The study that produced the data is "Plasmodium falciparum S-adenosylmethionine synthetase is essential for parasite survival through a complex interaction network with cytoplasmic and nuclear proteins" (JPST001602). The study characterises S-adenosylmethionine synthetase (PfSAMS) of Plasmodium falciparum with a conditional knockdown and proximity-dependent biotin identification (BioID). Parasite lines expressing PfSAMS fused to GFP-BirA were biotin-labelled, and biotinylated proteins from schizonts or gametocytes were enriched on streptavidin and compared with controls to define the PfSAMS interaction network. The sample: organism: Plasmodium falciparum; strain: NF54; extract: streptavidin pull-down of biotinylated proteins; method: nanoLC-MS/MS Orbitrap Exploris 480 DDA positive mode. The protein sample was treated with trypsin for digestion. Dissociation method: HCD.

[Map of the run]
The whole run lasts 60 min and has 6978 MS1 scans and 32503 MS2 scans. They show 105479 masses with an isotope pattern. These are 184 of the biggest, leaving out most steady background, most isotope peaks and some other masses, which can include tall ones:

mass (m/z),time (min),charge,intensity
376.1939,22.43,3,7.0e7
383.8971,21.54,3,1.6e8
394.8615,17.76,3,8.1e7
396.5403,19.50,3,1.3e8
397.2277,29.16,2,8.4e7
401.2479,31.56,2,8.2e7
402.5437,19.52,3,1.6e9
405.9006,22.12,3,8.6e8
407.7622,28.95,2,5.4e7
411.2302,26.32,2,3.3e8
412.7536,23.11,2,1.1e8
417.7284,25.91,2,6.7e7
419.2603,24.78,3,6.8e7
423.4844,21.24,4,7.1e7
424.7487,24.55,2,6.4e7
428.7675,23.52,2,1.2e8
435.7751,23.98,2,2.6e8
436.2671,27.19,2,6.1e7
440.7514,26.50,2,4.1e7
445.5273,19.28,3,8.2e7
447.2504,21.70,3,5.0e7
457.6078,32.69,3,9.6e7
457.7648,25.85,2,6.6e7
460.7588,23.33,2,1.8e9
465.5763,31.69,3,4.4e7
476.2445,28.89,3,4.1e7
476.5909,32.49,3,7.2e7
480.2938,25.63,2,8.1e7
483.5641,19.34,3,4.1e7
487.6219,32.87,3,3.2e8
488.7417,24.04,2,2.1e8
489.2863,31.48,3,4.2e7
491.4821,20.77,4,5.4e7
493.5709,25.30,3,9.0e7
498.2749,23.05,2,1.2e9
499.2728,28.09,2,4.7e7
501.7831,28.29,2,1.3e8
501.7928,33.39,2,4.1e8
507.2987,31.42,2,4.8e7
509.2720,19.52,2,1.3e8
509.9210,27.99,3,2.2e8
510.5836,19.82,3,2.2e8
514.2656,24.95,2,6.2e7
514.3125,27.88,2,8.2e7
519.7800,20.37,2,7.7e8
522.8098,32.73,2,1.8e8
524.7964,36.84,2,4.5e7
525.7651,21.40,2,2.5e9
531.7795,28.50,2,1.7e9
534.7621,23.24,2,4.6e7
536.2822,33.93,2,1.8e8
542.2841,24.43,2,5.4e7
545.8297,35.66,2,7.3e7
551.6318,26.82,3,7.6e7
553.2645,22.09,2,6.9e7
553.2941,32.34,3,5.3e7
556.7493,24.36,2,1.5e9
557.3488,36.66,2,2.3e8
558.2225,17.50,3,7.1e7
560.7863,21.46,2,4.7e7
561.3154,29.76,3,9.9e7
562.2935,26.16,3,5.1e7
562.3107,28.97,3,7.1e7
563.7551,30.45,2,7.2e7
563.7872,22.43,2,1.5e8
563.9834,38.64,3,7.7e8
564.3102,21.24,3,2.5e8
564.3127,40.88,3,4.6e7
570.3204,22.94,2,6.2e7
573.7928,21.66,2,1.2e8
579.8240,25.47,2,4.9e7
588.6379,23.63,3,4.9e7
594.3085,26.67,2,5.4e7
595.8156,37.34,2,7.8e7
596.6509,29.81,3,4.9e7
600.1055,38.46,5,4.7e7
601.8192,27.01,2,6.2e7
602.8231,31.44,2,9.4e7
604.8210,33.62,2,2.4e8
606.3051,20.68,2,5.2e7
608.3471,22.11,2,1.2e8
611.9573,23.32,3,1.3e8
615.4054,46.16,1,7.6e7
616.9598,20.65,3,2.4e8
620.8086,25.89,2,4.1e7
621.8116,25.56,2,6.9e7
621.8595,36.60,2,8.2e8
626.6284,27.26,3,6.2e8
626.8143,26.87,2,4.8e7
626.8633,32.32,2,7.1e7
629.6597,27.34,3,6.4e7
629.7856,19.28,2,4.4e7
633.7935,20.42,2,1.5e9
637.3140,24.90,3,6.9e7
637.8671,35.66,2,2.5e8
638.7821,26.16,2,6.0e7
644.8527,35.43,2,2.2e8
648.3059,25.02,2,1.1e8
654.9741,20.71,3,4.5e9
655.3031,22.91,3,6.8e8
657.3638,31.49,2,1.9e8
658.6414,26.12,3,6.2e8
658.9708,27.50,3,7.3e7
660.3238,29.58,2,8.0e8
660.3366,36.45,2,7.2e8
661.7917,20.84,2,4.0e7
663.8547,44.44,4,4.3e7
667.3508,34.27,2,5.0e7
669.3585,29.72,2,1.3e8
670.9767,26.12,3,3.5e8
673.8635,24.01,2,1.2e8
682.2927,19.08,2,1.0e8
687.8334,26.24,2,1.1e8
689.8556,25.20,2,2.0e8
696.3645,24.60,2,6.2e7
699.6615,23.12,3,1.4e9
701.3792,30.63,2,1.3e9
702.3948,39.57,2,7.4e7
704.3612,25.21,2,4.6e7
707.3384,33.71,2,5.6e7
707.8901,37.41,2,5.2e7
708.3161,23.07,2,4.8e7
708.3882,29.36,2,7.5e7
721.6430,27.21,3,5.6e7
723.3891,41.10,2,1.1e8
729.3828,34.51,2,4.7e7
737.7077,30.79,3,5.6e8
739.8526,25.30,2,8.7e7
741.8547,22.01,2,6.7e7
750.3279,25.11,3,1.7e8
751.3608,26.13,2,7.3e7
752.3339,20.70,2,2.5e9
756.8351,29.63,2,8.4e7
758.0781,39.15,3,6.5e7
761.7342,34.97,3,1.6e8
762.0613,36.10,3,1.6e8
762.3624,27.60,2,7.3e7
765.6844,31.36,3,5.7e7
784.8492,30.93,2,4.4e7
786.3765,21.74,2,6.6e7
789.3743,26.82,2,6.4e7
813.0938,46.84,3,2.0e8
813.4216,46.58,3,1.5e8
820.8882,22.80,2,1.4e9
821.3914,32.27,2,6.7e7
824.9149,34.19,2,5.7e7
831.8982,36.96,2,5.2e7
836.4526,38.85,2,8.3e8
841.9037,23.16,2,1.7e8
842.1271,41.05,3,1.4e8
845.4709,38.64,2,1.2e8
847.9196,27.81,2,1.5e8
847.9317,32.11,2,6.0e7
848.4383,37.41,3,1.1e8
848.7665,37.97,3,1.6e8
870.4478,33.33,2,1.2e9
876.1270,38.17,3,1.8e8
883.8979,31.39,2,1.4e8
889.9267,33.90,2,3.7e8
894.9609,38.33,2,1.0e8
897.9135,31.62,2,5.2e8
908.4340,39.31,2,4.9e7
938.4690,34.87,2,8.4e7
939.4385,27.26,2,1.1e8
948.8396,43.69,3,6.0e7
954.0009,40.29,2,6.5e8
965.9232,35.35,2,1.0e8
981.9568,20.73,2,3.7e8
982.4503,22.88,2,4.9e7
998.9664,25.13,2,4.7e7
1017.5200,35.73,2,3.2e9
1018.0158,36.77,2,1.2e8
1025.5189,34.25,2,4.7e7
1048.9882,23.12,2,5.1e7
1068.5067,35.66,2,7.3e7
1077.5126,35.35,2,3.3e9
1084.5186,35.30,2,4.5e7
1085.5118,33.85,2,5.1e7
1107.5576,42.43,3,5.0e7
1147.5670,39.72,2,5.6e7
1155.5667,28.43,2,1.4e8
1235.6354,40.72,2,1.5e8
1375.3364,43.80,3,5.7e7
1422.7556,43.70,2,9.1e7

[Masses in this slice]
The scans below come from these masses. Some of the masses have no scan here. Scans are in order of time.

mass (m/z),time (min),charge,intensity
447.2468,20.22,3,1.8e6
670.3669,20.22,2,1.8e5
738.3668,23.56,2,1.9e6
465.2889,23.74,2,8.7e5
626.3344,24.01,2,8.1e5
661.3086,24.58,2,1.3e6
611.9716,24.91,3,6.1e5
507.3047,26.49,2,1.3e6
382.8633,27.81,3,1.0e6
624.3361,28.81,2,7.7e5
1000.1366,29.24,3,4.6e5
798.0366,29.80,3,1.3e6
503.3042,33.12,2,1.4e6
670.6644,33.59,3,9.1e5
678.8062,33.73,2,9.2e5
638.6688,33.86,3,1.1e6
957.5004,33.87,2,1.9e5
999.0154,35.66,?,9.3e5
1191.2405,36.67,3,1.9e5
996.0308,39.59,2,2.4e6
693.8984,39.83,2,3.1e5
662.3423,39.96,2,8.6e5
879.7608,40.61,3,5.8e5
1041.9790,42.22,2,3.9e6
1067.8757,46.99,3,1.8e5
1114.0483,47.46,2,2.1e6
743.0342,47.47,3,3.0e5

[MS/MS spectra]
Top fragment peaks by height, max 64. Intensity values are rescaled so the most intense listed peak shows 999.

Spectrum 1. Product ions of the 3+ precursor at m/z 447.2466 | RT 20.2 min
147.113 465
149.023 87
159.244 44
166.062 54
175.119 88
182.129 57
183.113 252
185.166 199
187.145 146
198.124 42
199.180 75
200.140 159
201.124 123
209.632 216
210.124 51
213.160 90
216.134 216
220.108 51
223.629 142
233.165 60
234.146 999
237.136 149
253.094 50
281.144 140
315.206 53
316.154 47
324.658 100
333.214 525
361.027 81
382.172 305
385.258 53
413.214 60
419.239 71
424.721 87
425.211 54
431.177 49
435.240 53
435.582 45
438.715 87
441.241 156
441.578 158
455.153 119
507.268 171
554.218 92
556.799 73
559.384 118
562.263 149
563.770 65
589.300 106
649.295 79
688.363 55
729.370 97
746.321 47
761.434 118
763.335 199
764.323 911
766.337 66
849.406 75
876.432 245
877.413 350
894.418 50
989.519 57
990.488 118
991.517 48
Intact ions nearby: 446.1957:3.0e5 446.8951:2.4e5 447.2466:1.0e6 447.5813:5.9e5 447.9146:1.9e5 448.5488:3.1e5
Suggested sequence: QVVHDSDIIVSK
Chance of being right: 99%
Next best: none close
Matched peaks: [(147.113, "y1+"), (185.166, "internal IV-CO"), (200.140, "a2+"), (210.124, "b2-H2O+"), (213.160, "internal IV"), (216.134, "y2-H2O+"), (223.629, "b4-H2O++"), (234.146, "y2+"), (237.136, "internal VH"), (253.094, "internal HD"), (281.144, "b5-H2O++"), (315.206, "y3-H2O+"), (324.658, "b6-H2O++"), (333.214, "y3+"), (382.172, "b7-H2O++"), (431.177, "internal DSDI"), (438.715, "b8-H2O++"), (441.241, "precursor-H2O+++"), (441.578, "precursor-NH3+++"), (455.153, "internal HDSD"), (507.268, "y9++"), (556.799, "y10++"), (559.384, "y5+"), (562.263, "b5-NH3+"), (649.295, "b6-NH3+"), (761.434, "y7+"), (763.335, "b7-H2O+"), (764.323, "b7-NH3+"), (876.432, "b8-H2O+"), (877.413, "b8-NH3+"), (989.519, "b9-H2O+"), (990.488, "b9-NH3+")]

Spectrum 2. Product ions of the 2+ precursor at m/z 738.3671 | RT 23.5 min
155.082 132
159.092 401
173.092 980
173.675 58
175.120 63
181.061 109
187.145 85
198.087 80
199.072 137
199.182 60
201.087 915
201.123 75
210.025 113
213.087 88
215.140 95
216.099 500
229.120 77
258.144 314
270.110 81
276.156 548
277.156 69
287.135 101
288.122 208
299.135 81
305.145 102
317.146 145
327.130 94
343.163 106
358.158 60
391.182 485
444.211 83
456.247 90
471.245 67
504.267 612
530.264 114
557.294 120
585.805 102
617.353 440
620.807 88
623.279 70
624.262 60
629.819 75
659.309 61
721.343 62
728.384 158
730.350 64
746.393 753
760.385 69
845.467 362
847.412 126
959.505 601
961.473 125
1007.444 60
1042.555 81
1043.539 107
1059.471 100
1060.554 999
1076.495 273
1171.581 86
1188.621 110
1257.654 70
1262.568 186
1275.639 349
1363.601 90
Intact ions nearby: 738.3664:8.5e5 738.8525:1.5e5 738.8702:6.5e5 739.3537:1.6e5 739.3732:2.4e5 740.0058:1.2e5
Suggested sequence: AESQTNVEILDEK
Chance of being right: 99%
Next best: none close
Matched peaks: [(173.092, "a2+"), (198.087, "internal SQ-H2O"), (201.087, "b2+"), (201.123, "internal VE-CO"), (216.099, "internal SQ"), (229.120, "internal VE"), (258.144, "y2-H2O+"), (270.110, "b3-H2O+"), (276.156, "y2+"), (288.122, "b3+"), (299.135, "internal SQT-H2O"), (317.146, "internal SQT"), (343.163, "internal NVE"), (358.158, "internal LDE"), (391.182, "y3+"), (444.211, "internal TNVE"), (456.247, "internal NVEI"), (471.245, "y8-H2O++"), (504.267, "y4+"), (585.805, "y10-H2O++"), (617.353, "y5+"), (629.819, "y11-NH3++"), (728.384, "y6-H2O+"), (746.393, "y6+"), (845.467, "y7+"), (959.505, "y8+"), (1042.555, "y9-H2O+"), (1043.539, "y9-NH3+"), (1060.554, "y9+"), (1171.581, "y10-NH3+"), (1188.621, "y10+"), (1275.639, "y11+")]

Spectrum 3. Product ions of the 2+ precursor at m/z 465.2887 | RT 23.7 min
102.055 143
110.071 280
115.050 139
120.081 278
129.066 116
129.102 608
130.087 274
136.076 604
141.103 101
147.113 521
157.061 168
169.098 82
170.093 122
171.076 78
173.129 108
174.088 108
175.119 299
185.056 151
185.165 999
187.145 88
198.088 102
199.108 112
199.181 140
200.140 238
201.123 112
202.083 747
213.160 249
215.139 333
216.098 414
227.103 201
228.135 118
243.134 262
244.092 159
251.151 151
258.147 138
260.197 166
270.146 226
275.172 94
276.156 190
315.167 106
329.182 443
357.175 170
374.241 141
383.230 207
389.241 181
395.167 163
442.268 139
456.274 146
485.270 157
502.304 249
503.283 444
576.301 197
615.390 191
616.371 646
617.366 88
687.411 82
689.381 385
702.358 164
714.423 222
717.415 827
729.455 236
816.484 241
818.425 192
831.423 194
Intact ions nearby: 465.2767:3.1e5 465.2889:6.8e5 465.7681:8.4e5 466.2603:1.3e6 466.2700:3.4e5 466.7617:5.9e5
Suggested sequence: IVTNIIEK
Chance of being right: 90%
Next best: LVTLVQEK, 5%
More than one sequence is compatible with the scan.
Matched peaks under the best match: [(102.055, "immonium E"), (129.102, "y1-H2O+"), (130.087, "y1-NH3+"), (147.113, "y1+"), (185.165, "a2+"), (213.160, "b2+"), (258.147, "y2-H2O+"), (276.156, "y2+"), (315.167, "internal VTN"), (329.182, "internal TNI"), (389.241, "y3+"), (442.268, "internal TNII"), (616.371, "y5+"), (717.415, "y6+"), (816.484, "y7+")]

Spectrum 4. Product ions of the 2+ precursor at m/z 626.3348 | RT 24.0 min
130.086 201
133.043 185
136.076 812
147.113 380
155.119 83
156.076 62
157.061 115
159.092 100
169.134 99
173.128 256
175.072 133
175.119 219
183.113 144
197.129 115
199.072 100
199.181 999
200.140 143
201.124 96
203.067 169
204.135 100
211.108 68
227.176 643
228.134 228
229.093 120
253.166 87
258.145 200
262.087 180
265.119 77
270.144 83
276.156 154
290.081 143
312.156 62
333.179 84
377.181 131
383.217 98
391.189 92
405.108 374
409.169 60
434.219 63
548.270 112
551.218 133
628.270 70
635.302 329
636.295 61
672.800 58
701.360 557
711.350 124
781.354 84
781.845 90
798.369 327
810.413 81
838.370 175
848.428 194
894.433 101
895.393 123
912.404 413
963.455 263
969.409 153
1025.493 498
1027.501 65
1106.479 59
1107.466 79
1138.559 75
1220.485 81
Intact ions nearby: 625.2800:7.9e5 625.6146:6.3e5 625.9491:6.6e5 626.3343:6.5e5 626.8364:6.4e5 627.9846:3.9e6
Suggested sequence: ILLNYSNTEGK
Chance of being right: 99%
Next best: none close
Matched peaks: [(130.086, "y1-NH3+"), (136.076, "immonium Y"), (147.113, "y1+"), (199.181, "a2+"), (200.140, "internal LN-CO"), (204.135, "y2+"), (227.176, "b2+"), (228.134, "internal LN"), (333.179, "y3+"), (434.219, "y4+"), (548.270, "y5+"), (635.302, "y6+"), (798.369, "y7+"), (895.393, "y8-NH3+"), (912.404, "y8+"), (1025.493, "y9+"), (1138.559, "y10+")]

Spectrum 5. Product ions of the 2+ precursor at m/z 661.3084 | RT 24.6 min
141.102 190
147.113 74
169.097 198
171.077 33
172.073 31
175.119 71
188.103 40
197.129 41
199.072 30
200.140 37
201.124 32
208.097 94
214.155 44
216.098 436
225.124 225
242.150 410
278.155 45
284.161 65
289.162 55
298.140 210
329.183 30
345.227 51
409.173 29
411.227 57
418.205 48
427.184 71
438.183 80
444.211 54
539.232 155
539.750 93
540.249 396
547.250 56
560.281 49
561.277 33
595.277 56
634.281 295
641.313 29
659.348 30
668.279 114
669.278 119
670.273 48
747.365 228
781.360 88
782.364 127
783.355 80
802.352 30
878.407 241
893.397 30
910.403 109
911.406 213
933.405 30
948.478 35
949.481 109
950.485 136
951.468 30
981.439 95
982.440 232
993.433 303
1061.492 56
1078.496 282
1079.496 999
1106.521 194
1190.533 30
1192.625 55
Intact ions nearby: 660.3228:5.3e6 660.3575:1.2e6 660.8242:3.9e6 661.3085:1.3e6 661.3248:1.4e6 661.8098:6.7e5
Suggested sequence: TNLDMLSEENR
Chance of being right: 99%
Next best: none close
Matched peaks: [(175.119, "y1+"), (188.103, "a2+"), (199.072, "b2-NH3+"), (216.098, "b2+"), (289.162, "y2+"), (329.183, "b3+"), (418.205, "y3+"), (427.184, "b4-NH3+"), (444.211, "b4+"), (547.250, "y4+"), (634.281, "y5+"), (747.365, "y6+"), (878.407, "y7+"), (993.433, "y8+"), (1106.521, "y9+")]
Likely interfering peptide: LQPAEIETC[+57.0215]MK/2 at m/z 660.32, with y1+ 147.113, b2+ 242.150, y2+ 278.155, y3+ 438.183, y4+ 539.232, y5+ 668.279, y6+ 781.360, y7+ 910.403, y8+ 981.439, y9+ 1078.496

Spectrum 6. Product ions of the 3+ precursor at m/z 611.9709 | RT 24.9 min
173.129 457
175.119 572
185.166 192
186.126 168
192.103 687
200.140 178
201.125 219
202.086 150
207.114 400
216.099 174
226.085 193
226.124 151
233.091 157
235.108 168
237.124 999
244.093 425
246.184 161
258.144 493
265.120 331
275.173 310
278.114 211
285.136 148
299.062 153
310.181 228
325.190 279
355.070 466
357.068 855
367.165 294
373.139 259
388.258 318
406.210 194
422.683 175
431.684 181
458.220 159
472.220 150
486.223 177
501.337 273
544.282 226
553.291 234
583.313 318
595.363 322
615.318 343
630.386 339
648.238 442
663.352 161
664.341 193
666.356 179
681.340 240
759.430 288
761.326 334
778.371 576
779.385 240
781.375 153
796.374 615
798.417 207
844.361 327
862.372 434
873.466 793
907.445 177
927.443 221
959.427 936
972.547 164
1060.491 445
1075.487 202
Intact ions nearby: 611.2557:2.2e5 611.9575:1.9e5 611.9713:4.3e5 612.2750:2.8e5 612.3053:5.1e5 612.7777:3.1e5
Suggested sequence: C[+57.0215]EKDDITVNEEILQK
Chance of being right: 99%
Next best: none close
Matched peaks: [(258.144, "y2-NH3+"), (275.173, "y2+"), (373.139, "internal NEE"), (388.258, "y3+"), (422.683, "b7-H2O++"), (431.684, "b7++"), (472.220, "b8-H2O++"), (486.223, "internal NEEI"), (501.337, "y4+"), (630.386, "y5+"), (648.238, "b5+"), (759.430, "y6+"), (761.326, "b6+"), (844.361, "b7-H2O+"), (862.372, "b7+"), (873.466, "y7+"), (972.547, "y8+"), (1075.487, "b9+")]

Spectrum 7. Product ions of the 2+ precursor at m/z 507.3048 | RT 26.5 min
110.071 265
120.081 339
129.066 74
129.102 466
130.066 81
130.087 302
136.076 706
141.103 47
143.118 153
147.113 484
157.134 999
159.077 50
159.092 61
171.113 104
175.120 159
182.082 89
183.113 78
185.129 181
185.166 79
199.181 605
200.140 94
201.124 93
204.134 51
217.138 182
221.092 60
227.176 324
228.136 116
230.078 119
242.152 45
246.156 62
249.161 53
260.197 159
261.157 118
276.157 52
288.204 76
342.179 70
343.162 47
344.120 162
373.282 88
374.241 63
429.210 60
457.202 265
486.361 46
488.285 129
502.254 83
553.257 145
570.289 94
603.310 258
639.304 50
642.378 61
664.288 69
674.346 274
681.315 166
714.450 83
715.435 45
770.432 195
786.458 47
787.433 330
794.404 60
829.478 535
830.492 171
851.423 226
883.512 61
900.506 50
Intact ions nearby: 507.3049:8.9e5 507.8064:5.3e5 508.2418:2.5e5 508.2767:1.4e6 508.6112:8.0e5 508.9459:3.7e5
Suggested sequence: ALDNNIIIK
Chance of being right: 99%
Next best: none close
Matched peaks: [(129.102, "y1-H2O+"), (130.087, "y1-NH3+"), (147.113, "y1+"), (157.134, "a2+"), (185.129, "b2+"), (260.197, "y2+"), (342.179, "internal NNI"), (343.162, "internal LDN"), (344.120, "internal DNN"), (373.282, "y3+"), (457.202, "internal LDNN"), (486.361, "y4+"), (714.450, "y6+"), (829.478, "y7+")]

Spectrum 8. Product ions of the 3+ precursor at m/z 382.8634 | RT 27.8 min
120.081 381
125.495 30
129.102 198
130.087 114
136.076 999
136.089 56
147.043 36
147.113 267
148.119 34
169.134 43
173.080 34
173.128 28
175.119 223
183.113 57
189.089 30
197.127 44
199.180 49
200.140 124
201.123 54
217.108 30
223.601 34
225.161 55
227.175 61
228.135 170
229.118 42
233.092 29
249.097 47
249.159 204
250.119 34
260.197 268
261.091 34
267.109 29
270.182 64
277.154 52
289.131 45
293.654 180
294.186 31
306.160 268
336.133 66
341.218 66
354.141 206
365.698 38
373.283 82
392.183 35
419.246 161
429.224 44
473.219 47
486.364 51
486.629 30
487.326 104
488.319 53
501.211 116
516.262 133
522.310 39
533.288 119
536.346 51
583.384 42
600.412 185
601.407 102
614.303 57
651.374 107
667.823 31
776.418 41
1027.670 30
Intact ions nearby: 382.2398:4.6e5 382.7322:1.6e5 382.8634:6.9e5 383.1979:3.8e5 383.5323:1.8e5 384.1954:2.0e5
Suggested sequence: SEHFLNLMR
Chance of being right: 99%
Next best: none close
Matched peaks: [(120.081, "immonium F"), (175.119, "y1+"), (189.089, "a2+"), (289.131, "y2-NH3+"), (306.160, "y2+"), (336.133, "b3-H2O+"), (341.218, "internal LNL"), (354.141, "b3+"), (419.246, "y3+"), (473.219, "a4+"), (501.211, "b4+"), (516.262, "y4-NH3+"), (533.288, "y4+"), (776.418, "y6-NH3+")]

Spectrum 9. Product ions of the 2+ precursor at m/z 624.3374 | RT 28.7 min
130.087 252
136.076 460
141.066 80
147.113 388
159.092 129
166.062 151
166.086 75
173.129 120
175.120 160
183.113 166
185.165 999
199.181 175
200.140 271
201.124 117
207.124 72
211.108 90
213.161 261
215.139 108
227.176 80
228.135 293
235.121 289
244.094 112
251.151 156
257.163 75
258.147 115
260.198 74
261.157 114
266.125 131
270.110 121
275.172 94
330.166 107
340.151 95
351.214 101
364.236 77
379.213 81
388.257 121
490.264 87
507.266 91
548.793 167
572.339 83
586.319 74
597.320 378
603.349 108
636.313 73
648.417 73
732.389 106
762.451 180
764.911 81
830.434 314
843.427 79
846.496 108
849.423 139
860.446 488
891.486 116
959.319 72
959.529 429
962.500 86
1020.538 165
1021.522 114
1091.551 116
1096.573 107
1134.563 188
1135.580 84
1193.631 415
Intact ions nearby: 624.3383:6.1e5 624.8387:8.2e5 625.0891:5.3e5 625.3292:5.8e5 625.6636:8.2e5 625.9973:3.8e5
Suggested sequence: INEENFLLQK
Chance of being right: 99%
Next best: none close
Matched peaks: [(130.087, "y1-NH3+"), (147.113, "y1+"), (200.140, "a2+"), (211.108, "b2-NH3+"), (228.135, "b2+"), (257.163, "y2-H2O+"), (258.147, "y2-NH3+"), (275.172, "y2+"), (340.151, "b3-NH3+"), (388.257, "y3+"), (648.417, "y5+"), (762.451, "y6+"), (891.486, "y7+"), (1020.538, "y8+")]
Likely interfering peptide: VILGAHQEVNLEPHVQEIEVSR/4 at m/z 624.84, with y1+ 175.120, b2+ 213.161, y4+ 490.264, y5+ 603.349, y6+ 732.389, y7+ 860.446, y9+ 1096.573, y10+ 1193.631

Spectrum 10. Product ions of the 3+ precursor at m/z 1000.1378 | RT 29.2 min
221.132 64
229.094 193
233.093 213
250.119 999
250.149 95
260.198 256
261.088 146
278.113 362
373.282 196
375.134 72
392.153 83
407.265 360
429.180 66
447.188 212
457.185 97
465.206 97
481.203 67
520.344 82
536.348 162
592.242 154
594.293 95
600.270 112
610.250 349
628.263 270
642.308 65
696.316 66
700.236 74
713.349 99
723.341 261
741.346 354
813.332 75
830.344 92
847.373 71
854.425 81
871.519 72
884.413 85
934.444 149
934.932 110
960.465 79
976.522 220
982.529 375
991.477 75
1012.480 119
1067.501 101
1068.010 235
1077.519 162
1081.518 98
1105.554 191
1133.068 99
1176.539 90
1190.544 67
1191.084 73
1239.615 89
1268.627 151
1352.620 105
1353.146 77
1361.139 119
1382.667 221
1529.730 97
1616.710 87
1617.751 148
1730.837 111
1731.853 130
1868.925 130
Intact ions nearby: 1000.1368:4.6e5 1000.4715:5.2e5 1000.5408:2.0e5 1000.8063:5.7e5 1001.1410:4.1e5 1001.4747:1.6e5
Suggested sequence: NYNNNNIQGVHNSFNYENNNNIFIK
Chance of being right: 99%
Next best: none close
Matched peaks: [(229.094, "internal NN"), (250.119, "a2+"), (260.198, "y2+"), (261.088, "b2-NH3+"), (278.113, "b2+"), (375.134, "b3-NH3+"), (392.153, "b3+"), (407.265, "y3+"), (520.344, "y4+"), (830.344, "b7-NH3+"), (847.373, "b7+"), (934.444, "y15++"), (976.522, "y8+"), (1012.480, "y17++"), (1067.501, "y18-H2O++"), (1068.010, "y18-NH3++"), (1105.554, "y9+"), (1133.068, "y19++"), (1268.627, "y10+"), (1352.620, "y23-NH3++"), (1361.139, "y23++"), (1382.667, "y11+"), (1529.730, "y12+"), (1616.710, "b14+"), (1730.837, "y14+"), (1731.853, "y14+ isotope")]

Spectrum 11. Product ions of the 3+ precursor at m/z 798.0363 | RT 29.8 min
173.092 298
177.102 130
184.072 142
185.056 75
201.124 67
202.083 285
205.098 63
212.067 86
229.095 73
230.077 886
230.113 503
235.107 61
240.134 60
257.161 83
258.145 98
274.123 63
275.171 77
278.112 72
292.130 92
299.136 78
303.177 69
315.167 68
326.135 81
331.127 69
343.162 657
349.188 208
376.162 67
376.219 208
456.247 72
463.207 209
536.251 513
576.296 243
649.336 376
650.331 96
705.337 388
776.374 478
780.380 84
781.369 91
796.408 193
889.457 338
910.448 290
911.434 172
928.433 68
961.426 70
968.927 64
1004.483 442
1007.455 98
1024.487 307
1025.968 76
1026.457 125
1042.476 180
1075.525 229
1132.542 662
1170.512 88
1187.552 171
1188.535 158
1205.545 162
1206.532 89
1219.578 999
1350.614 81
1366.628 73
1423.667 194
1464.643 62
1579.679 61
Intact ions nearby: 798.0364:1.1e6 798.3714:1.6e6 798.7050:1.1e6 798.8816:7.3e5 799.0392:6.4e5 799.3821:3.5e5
Suggested sequence: NDLLDNKDNYYNNFIC[+57.0215]TQK
Chance of being right: 99%
Next best: none close
Matched peaks: [(202.083, "a2+"), (212.067, "b2-H2O+"), (229.095, "internal NN"), (230.077, "b2+"), (230.113, "internal TQ"), (257.161, "y2-H2O+"), (258.145, "y2-NH3+"), (274.123, "internal IC[+57.0215]"), (275.171, "y2+"), (278.112, "internal NY"), (315.167, "a3+"), (326.135, "b3-NH3+"), (343.162, "b3+"), (376.162, "internal NNF"), (376.219, "y3+"), (456.247, "b4+"), (536.251, "y4+"), (649.336, "y5+"), (796.408, "y6+"), (910.448, "y7+"), (928.433, "b8+"), (968.927, "y15++"), (1007.455, "y8-NH3+"), (1024.487, "y8+"), (1042.476, "b9+"), (1170.512, "y9-NH3+"), (1187.552, "y9+"), (1188.535, "b10-NH3+"), (1205.545, "b10+"), (1350.614, "y10+"), (1464.643, "y11+"), (1579.679, "y12+")]

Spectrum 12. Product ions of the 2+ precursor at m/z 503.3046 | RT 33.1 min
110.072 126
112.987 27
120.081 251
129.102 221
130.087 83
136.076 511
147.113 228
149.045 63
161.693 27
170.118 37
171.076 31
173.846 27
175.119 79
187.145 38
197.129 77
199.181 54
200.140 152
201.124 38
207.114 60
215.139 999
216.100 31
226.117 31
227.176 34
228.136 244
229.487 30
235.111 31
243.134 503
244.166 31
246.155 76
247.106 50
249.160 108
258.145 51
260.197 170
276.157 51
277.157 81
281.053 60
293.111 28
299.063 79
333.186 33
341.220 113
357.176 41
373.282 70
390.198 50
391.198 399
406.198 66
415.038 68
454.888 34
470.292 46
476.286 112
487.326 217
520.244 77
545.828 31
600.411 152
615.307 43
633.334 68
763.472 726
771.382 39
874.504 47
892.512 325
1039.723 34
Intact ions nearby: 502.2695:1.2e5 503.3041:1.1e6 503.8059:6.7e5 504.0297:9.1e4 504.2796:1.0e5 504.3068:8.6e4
Suggested sequence: LEYINILK
Chance of being right: 99%
Next best: none close
Matched peaks: [(129.102, "y1-H2O+"), (130.087, "y1-NH3+"), (136.076, "immonium Y"), (147.113, "y1+"), (199.181, "internal IL-CO"), (200.140, "internal IN-CO"), (215.139, "a2+"), (227.176, "internal IL"), (228.136, "internal IN"), (243.134, "b2+"), (244.166, "y4++"), (249.160, "internal YI-CO"), (260.197, "y2+"), (277.157, "internal YI"), (341.220, "internal INI"), (373.282, "y3+"), (391.198, "internal YIN"), (406.198, "b3+"), (487.326, "y4+"), (520.244, "internal EYIN"), (600.411, "y5+"), (763.472, "y6+"), (874.504, "y7-H2O+"), (892.512, "y7+")]

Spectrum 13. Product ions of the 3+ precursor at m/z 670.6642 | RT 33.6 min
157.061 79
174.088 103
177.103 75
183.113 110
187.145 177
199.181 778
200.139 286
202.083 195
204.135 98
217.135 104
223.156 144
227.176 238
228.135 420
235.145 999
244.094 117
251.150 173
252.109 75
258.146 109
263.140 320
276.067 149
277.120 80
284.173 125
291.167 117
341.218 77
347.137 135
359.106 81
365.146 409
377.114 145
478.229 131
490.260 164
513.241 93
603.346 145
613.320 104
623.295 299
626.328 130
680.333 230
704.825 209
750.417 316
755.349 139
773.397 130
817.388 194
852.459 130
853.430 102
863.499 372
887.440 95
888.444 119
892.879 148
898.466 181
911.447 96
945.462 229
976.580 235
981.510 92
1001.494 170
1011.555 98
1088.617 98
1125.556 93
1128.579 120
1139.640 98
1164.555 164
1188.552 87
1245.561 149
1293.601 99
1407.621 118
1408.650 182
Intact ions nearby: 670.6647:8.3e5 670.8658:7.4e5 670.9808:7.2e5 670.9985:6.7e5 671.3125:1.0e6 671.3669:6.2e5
Suggested sequence: YVLNINEYNNFLDNHK
Chance of being right: 99%
Next best: none close
Matched peaks: [(235.145, "a2+"), (263.140, "b2+"), (284.173, "y2+"), (341.218, "internal LNI"), (490.260, "b4+"), (513.241, "y4+"), (603.346, "b5+"), (626.328, "y5+"), (773.397, "y6+"), (887.440, "y7+"), (1001.494, "y8+"), (1164.555, "y9+"), (1293.601, "y10+"), (1407.621, "y11+")]
Likely interfering peptide: IIC[+57.0215]DTYGGWGAHGGGAFSGK/3 at m/z 670.98, with y2+ 204.135, b2+ 227.176, y3+ 291.167, y11+ 945.462, y13+ 1188.552, y15+ 1408.650

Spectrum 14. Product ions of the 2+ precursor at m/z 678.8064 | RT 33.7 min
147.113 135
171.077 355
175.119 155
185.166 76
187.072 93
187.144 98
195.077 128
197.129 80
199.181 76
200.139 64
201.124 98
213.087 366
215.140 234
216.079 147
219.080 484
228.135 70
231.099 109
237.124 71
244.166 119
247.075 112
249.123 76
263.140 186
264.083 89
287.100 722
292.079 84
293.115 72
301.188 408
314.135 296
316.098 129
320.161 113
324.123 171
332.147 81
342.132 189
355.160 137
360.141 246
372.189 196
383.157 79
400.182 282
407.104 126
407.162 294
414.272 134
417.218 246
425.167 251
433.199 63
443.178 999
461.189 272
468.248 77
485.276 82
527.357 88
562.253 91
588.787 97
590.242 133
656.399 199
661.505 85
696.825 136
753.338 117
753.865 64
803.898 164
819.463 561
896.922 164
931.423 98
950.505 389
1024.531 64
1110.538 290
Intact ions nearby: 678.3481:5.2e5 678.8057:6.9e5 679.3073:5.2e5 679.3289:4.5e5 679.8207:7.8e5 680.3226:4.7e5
Suggested sequence: DMC[+57.0215]MYELIGPK
Chance of being right: 99%
Next best: none close
Matched peaks: [(147.113, "y1+"), (219.080, "a2+"), (244.166, "y2+"), (247.075, "b2+"), (301.188, "y3+"), (407.104, "b3+"), (414.272, "y4+"), (527.357, "y5+"), (656.399, "y6+"), (819.463, "y7+"), (950.505, "y8+"), (1110.538, "y9+")]

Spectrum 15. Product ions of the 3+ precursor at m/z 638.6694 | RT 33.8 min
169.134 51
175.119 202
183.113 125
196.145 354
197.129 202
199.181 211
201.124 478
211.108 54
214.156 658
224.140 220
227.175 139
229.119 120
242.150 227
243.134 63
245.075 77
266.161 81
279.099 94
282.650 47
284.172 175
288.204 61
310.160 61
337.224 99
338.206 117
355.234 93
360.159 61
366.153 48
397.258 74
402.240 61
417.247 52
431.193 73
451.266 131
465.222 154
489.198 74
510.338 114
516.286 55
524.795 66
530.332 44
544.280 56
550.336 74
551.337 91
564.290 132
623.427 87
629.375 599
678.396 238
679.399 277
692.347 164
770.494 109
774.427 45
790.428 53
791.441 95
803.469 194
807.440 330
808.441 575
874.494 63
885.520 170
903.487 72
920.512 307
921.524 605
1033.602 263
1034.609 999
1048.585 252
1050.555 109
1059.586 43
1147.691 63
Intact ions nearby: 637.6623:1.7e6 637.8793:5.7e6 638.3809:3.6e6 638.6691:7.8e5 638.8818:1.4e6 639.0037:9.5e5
Suggested sequence: HNNVVQYGQAPFDALLK
Chance of being right: 90%
Next best: none close
Matched peaks: [(282.650, "b5++"), (366.153, "b3+"), (402.240, "y7++"), (465.222, "b4+"), (564.290, "b5+"), (692.347, "b6+"), (803.469, "y7+"), (1059.586, "y10+")]
Likely interfering peptide: QILLEQVYIR/2 at m/z 637.88, with y1+ 175.119, b2+ 242.150, y2+ 288.204, b3+ 355.234, y3+ 451.266, y4+ 550.336, y5+ 678.396, y6+ 807.440, y8+ 1033.602

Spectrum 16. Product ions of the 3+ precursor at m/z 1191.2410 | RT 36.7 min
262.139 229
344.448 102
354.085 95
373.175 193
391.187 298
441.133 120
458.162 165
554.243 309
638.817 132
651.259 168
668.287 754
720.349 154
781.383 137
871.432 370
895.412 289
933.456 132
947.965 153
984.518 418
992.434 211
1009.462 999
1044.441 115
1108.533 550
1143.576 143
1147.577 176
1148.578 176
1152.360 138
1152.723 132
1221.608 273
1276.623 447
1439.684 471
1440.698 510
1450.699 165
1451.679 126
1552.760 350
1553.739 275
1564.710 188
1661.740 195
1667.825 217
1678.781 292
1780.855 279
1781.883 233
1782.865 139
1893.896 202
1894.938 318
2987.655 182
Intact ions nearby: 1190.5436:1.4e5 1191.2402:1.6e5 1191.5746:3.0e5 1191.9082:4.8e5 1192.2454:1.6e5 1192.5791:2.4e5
Suggested sequence: ITYENIHIYEYINNINNNDLVNNINYEDK
Chance of being right: 99%
Next best: none close
Matched peaks: [(262.139, "y2+"), (373.175, "y3-H2O+"), (391.187, "y3+"), (458.162, "internal NNND"), (554.243, "y4+"), (638.817, "b10++"), (651.259, "y5-NH3+"), (668.287, "y5+"), (720.349, "b11++"), (781.383, "y6+"), (871.432, "b7+"), (895.412, "y7+"), (984.518, "b8+"), (992.434, "y8-NH3+"), (1009.462, "y8+"), (1108.533, "y9+"), (1147.577, "b9+"), (1148.578, "b9+ isotope"), (1221.608, "y10+"), (1276.623, "b10+"), (1439.684, "b11+"), (1440.698, "b11+ isotope"), (1450.699, "y12+"), (1552.760, "b12+"), (1564.710, "y13+"), (1661.740, "y14-NH3+"), (1678.781, "y14+"), (1780.855, "b14+")]

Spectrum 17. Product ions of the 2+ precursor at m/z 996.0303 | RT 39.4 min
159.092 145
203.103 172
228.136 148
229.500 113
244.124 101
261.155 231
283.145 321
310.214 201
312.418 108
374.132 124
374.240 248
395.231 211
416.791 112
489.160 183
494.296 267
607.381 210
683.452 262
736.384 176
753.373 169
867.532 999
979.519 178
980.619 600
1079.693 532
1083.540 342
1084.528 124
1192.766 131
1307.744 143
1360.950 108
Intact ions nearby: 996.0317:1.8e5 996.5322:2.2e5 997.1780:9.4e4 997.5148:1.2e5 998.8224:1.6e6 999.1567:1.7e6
Suggested sequence: YFN[+0.9840]GSNDIVLPSPLVINK
Chance of being right: 75%
Next best: YFNGSN[+0.9840]DIVLPSPLVINK, 10%
Matched peaks under the best match: [(228.136, "internal IN"), (244.124, "y2-NH3+"), (261.155, "y2+"), (283.145, "a2+"), (310.214, "internal VLP"), (374.132, "internal N[+0.9840]GSN"), (374.240, "y3+"), (395.231, "internal LPSP"), (494.296, "internal PSPLV"), (607.381, "internal PSPLVI"), (683.452, "y6+"), (867.532, "y8+"), (980.619, "y9+"), (1079.693, "y10+"), (1192.766, "y11+")]

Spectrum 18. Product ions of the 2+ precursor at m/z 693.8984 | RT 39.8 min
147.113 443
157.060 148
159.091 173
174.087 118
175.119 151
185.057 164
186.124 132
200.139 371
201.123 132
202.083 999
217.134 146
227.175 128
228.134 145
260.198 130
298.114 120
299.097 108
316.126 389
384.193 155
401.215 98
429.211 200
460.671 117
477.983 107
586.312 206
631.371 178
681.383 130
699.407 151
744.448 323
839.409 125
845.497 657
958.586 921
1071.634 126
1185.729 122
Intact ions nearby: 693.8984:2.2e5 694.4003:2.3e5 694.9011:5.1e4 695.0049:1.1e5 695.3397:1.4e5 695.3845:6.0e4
Suggested sequence: NSNILTLEELIK
Chance of being right: 99%
Next best: none close
Matched peaks: [(147.113, "y1+"), (174.087, "a2+"), (185.057, "b2-NH3+"), (200.139, "internal NI-CO"), (202.083, "b2+"), (227.175, "internal IL"), (228.134, "internal NI"), (260.198, "y2+"), (298.114, "b3-H2O+"), (299.097, "b3-NH3+"), (316.126, "b3+"), (401.215, "a4+"), (429.211, "b4+"), (631.371, "y5+"), (744.448, "y6+"), (845.497, "y7+"), (958.586, "y8+")]

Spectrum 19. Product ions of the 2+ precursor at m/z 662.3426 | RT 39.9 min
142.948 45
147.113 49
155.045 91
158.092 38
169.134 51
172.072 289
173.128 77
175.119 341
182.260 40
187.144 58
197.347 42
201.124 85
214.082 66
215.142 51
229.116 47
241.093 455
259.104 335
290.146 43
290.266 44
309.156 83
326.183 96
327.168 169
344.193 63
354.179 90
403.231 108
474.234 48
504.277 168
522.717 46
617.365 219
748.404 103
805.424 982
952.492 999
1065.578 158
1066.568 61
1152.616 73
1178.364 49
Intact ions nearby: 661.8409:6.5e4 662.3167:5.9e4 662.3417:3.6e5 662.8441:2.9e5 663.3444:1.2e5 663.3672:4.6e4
Suggested sequence: GNSLFGMLTLDR
Chance of being right: 99%
Next best: none close
Matched peaks: [(155.045, "b2-NH3+"), (158.092, "y1-NH3+"), (172.072, "b2+"), (173.128, "internal SL-CO"), (175.119, "y1+"), (201.124, "internal SL"), (229.116, "internal LD"), (241.093, "b3-H2O+"), (259.104, "b3+"), (290.146, "y2+"), (354.179, "b4-H2O+"), (403.231, "y3+"), (504.277, "y4+"), (617.365, "y5+"), (748.404, "y6+"), (805.424, "y7+"), (952.492, "y8+"), (1065.578, "y9+"), (1152.616, "y10+")]

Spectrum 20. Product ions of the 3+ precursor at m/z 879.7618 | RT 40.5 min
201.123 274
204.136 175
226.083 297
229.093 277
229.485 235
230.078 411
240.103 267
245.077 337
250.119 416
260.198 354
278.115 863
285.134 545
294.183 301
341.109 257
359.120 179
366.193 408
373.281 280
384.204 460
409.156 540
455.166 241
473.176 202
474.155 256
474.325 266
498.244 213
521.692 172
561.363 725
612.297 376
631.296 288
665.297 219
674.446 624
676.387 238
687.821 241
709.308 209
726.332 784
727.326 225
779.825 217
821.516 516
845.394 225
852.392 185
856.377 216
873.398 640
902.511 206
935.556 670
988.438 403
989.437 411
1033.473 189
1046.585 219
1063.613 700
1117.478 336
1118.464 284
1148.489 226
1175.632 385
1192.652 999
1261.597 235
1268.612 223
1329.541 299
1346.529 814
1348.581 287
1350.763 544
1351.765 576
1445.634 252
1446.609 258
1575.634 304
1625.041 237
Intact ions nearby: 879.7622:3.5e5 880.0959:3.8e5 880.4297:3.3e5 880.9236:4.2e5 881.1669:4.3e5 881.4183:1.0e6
Suggested sequence: HFVNNNFDENDVEQNFLSTLIK
Chance of being right: 99%
Next best: none close
Matched peaks: [(201.123, "internal LS"), (229.093, "internal NN"), (230.078, "internal ND"), (245.077, "internal DE"), (260.198, "y2+"), (285.134, "b2+"), (341.109, "internal DEN-H2O"), (359.120, "internal DEN"), (366.193, "b3-H2O+"), (373.281, "y3+"), (384.204, "b3+"), (474.325, "y4+"), (498.244, "b4+"), (561.363, "y5+"), (612.297, "b5+"), (674.446, "y6+"), (709.308, "b6-NH3+"), (726.332, "b6+"), (821.516, "y7+"), (856.377, "b7-NH3+"), (873.398, "b7+"), (935.556, "y8+"), (988.438, "b8+"), (989.437, "b8+ isotope"), (1046.585, "y9-NH3+"), (1063.613, "y9+"), (1117.478, "b9+"), (1175.632, "y10-NH3+"), (1192.652, "y10+"), (1346.529, "b11+"), (1445.634, "b12+")]

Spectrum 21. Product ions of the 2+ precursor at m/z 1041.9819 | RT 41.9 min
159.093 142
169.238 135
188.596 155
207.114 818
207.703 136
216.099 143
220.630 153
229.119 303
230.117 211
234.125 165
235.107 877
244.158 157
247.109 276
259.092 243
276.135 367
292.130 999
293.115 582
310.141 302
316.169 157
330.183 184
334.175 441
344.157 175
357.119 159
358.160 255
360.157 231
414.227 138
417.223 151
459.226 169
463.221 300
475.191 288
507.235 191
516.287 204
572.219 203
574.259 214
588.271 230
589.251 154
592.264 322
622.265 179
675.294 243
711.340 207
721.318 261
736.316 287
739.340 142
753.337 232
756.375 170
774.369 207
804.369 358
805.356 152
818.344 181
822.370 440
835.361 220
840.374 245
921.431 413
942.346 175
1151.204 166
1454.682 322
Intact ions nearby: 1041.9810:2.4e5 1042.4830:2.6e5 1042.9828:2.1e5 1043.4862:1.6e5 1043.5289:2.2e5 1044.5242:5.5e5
Suggested sequence: SFVEEFTVVNTQMNFQY
Chance of being right: 90%
Next best: none close
Matched peaks: [(207.114, "a2+"), (235.107, "b2+"), (292.130, "y2-H2O+"), (293.115, "y2-NH3+"), (310.141, "y2+"), (316.169, "b3-H2O+"), (334.175, "b3+"), (344.157, "internal NTQ"), (358.160, "internal VEE"), (463.221, "b4+"), (574.259, "b5-H2O+"), (592.264, "b5+"), (711.340, "a6+"), (721.318, "b6-H2O+"), (739.340, "b6+"), (822.370, "b7-H2O+"), (840.374, "b7+"), (921.431, "b8-H2O+")]

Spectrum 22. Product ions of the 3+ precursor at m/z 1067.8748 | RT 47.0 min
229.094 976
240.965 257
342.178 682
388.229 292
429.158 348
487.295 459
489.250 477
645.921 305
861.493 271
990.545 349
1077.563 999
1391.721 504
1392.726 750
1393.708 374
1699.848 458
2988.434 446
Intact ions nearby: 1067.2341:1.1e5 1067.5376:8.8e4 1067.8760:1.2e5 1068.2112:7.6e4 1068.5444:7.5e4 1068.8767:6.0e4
Suggested sequence: NNIFLPYNINDTNYLSNLSENFIVNVR at M+1
Chance of being right: 80%
Next best: none close
Matched peaks: [(229.094, "b2+"), (342.178, "b3+"), (388.229, "y3+"), (487.295, "y4+"), (489.250, "b4+"), (861.493, "y7+"), (990.545, "y8+"), (1077.563, "y9+"), (1391.721, "y12+"), (1392.726, "y12+ isotope")]

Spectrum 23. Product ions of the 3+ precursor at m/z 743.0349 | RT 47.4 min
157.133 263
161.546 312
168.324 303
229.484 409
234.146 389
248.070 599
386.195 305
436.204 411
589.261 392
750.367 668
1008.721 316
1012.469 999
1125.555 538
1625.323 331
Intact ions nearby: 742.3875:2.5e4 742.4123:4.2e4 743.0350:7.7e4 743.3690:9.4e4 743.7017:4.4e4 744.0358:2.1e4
Suggested sequence: SC[+57.0215]VELISELALDFSNLSDSK
Chance of being right: 90%
Next best: none close
Matched peaks: [(234.146, "y2+"), (248.070, "b2+"), (436.204, "y4+"), (589.261, "b5+"), (750.367, "y7+"), (1012.469, "y9+"), (1125.555, "y10+")]

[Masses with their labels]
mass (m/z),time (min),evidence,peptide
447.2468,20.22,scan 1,QVVHDSDIIVSK
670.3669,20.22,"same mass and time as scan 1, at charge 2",QVVHDSDIIVSK
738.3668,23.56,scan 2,AESQTNVEILDEK
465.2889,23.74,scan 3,IVTNIIEK
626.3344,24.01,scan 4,ILLNYSNTEGK
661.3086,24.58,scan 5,TNLDMLSEENR
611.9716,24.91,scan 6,C[+57.0215]EKDDITVNEEILQK
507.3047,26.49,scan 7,ALDNNIIIK
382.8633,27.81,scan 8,SEHFLNLMR
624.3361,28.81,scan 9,INEENFLLQK
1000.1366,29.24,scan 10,NYNNNNIQGVHNSFNYENNNNIFIK
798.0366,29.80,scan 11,NDLLDNKDNYYNNFIC[+57.0215]TQK
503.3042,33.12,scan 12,LEYINILK
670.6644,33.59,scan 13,YVLNINEYNNFLDNHK
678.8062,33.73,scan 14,DMC[+57.0215]MYELIGPK
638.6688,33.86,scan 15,HNNVVQYGQAPFDALLK
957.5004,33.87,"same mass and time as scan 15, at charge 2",HNNVVQYGQAPFDALLK
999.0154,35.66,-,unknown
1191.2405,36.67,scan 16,ITYENIHIYEYINNINNNDLVNNINYEDK
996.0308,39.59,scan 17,YFN[+0.9840]GSNDIVLPSPLVINK (uncertain)
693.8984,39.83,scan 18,NSNILTLEELIK
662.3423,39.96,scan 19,GNSLFGMLTLDR
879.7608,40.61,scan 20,HFVNNNFDENDVEQNFLSTLIK
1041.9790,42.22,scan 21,SFVEEFTVVNTQMNFQY
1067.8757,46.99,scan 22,NNIFLPYNINDTNYLSNLSENFIVNVR at M+1 (uncertain)
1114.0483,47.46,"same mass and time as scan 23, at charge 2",SC[+57.0215]VELISELALDFSNLSDSK
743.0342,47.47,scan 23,SC[+57.0215]VELISELALDFSNLSDSK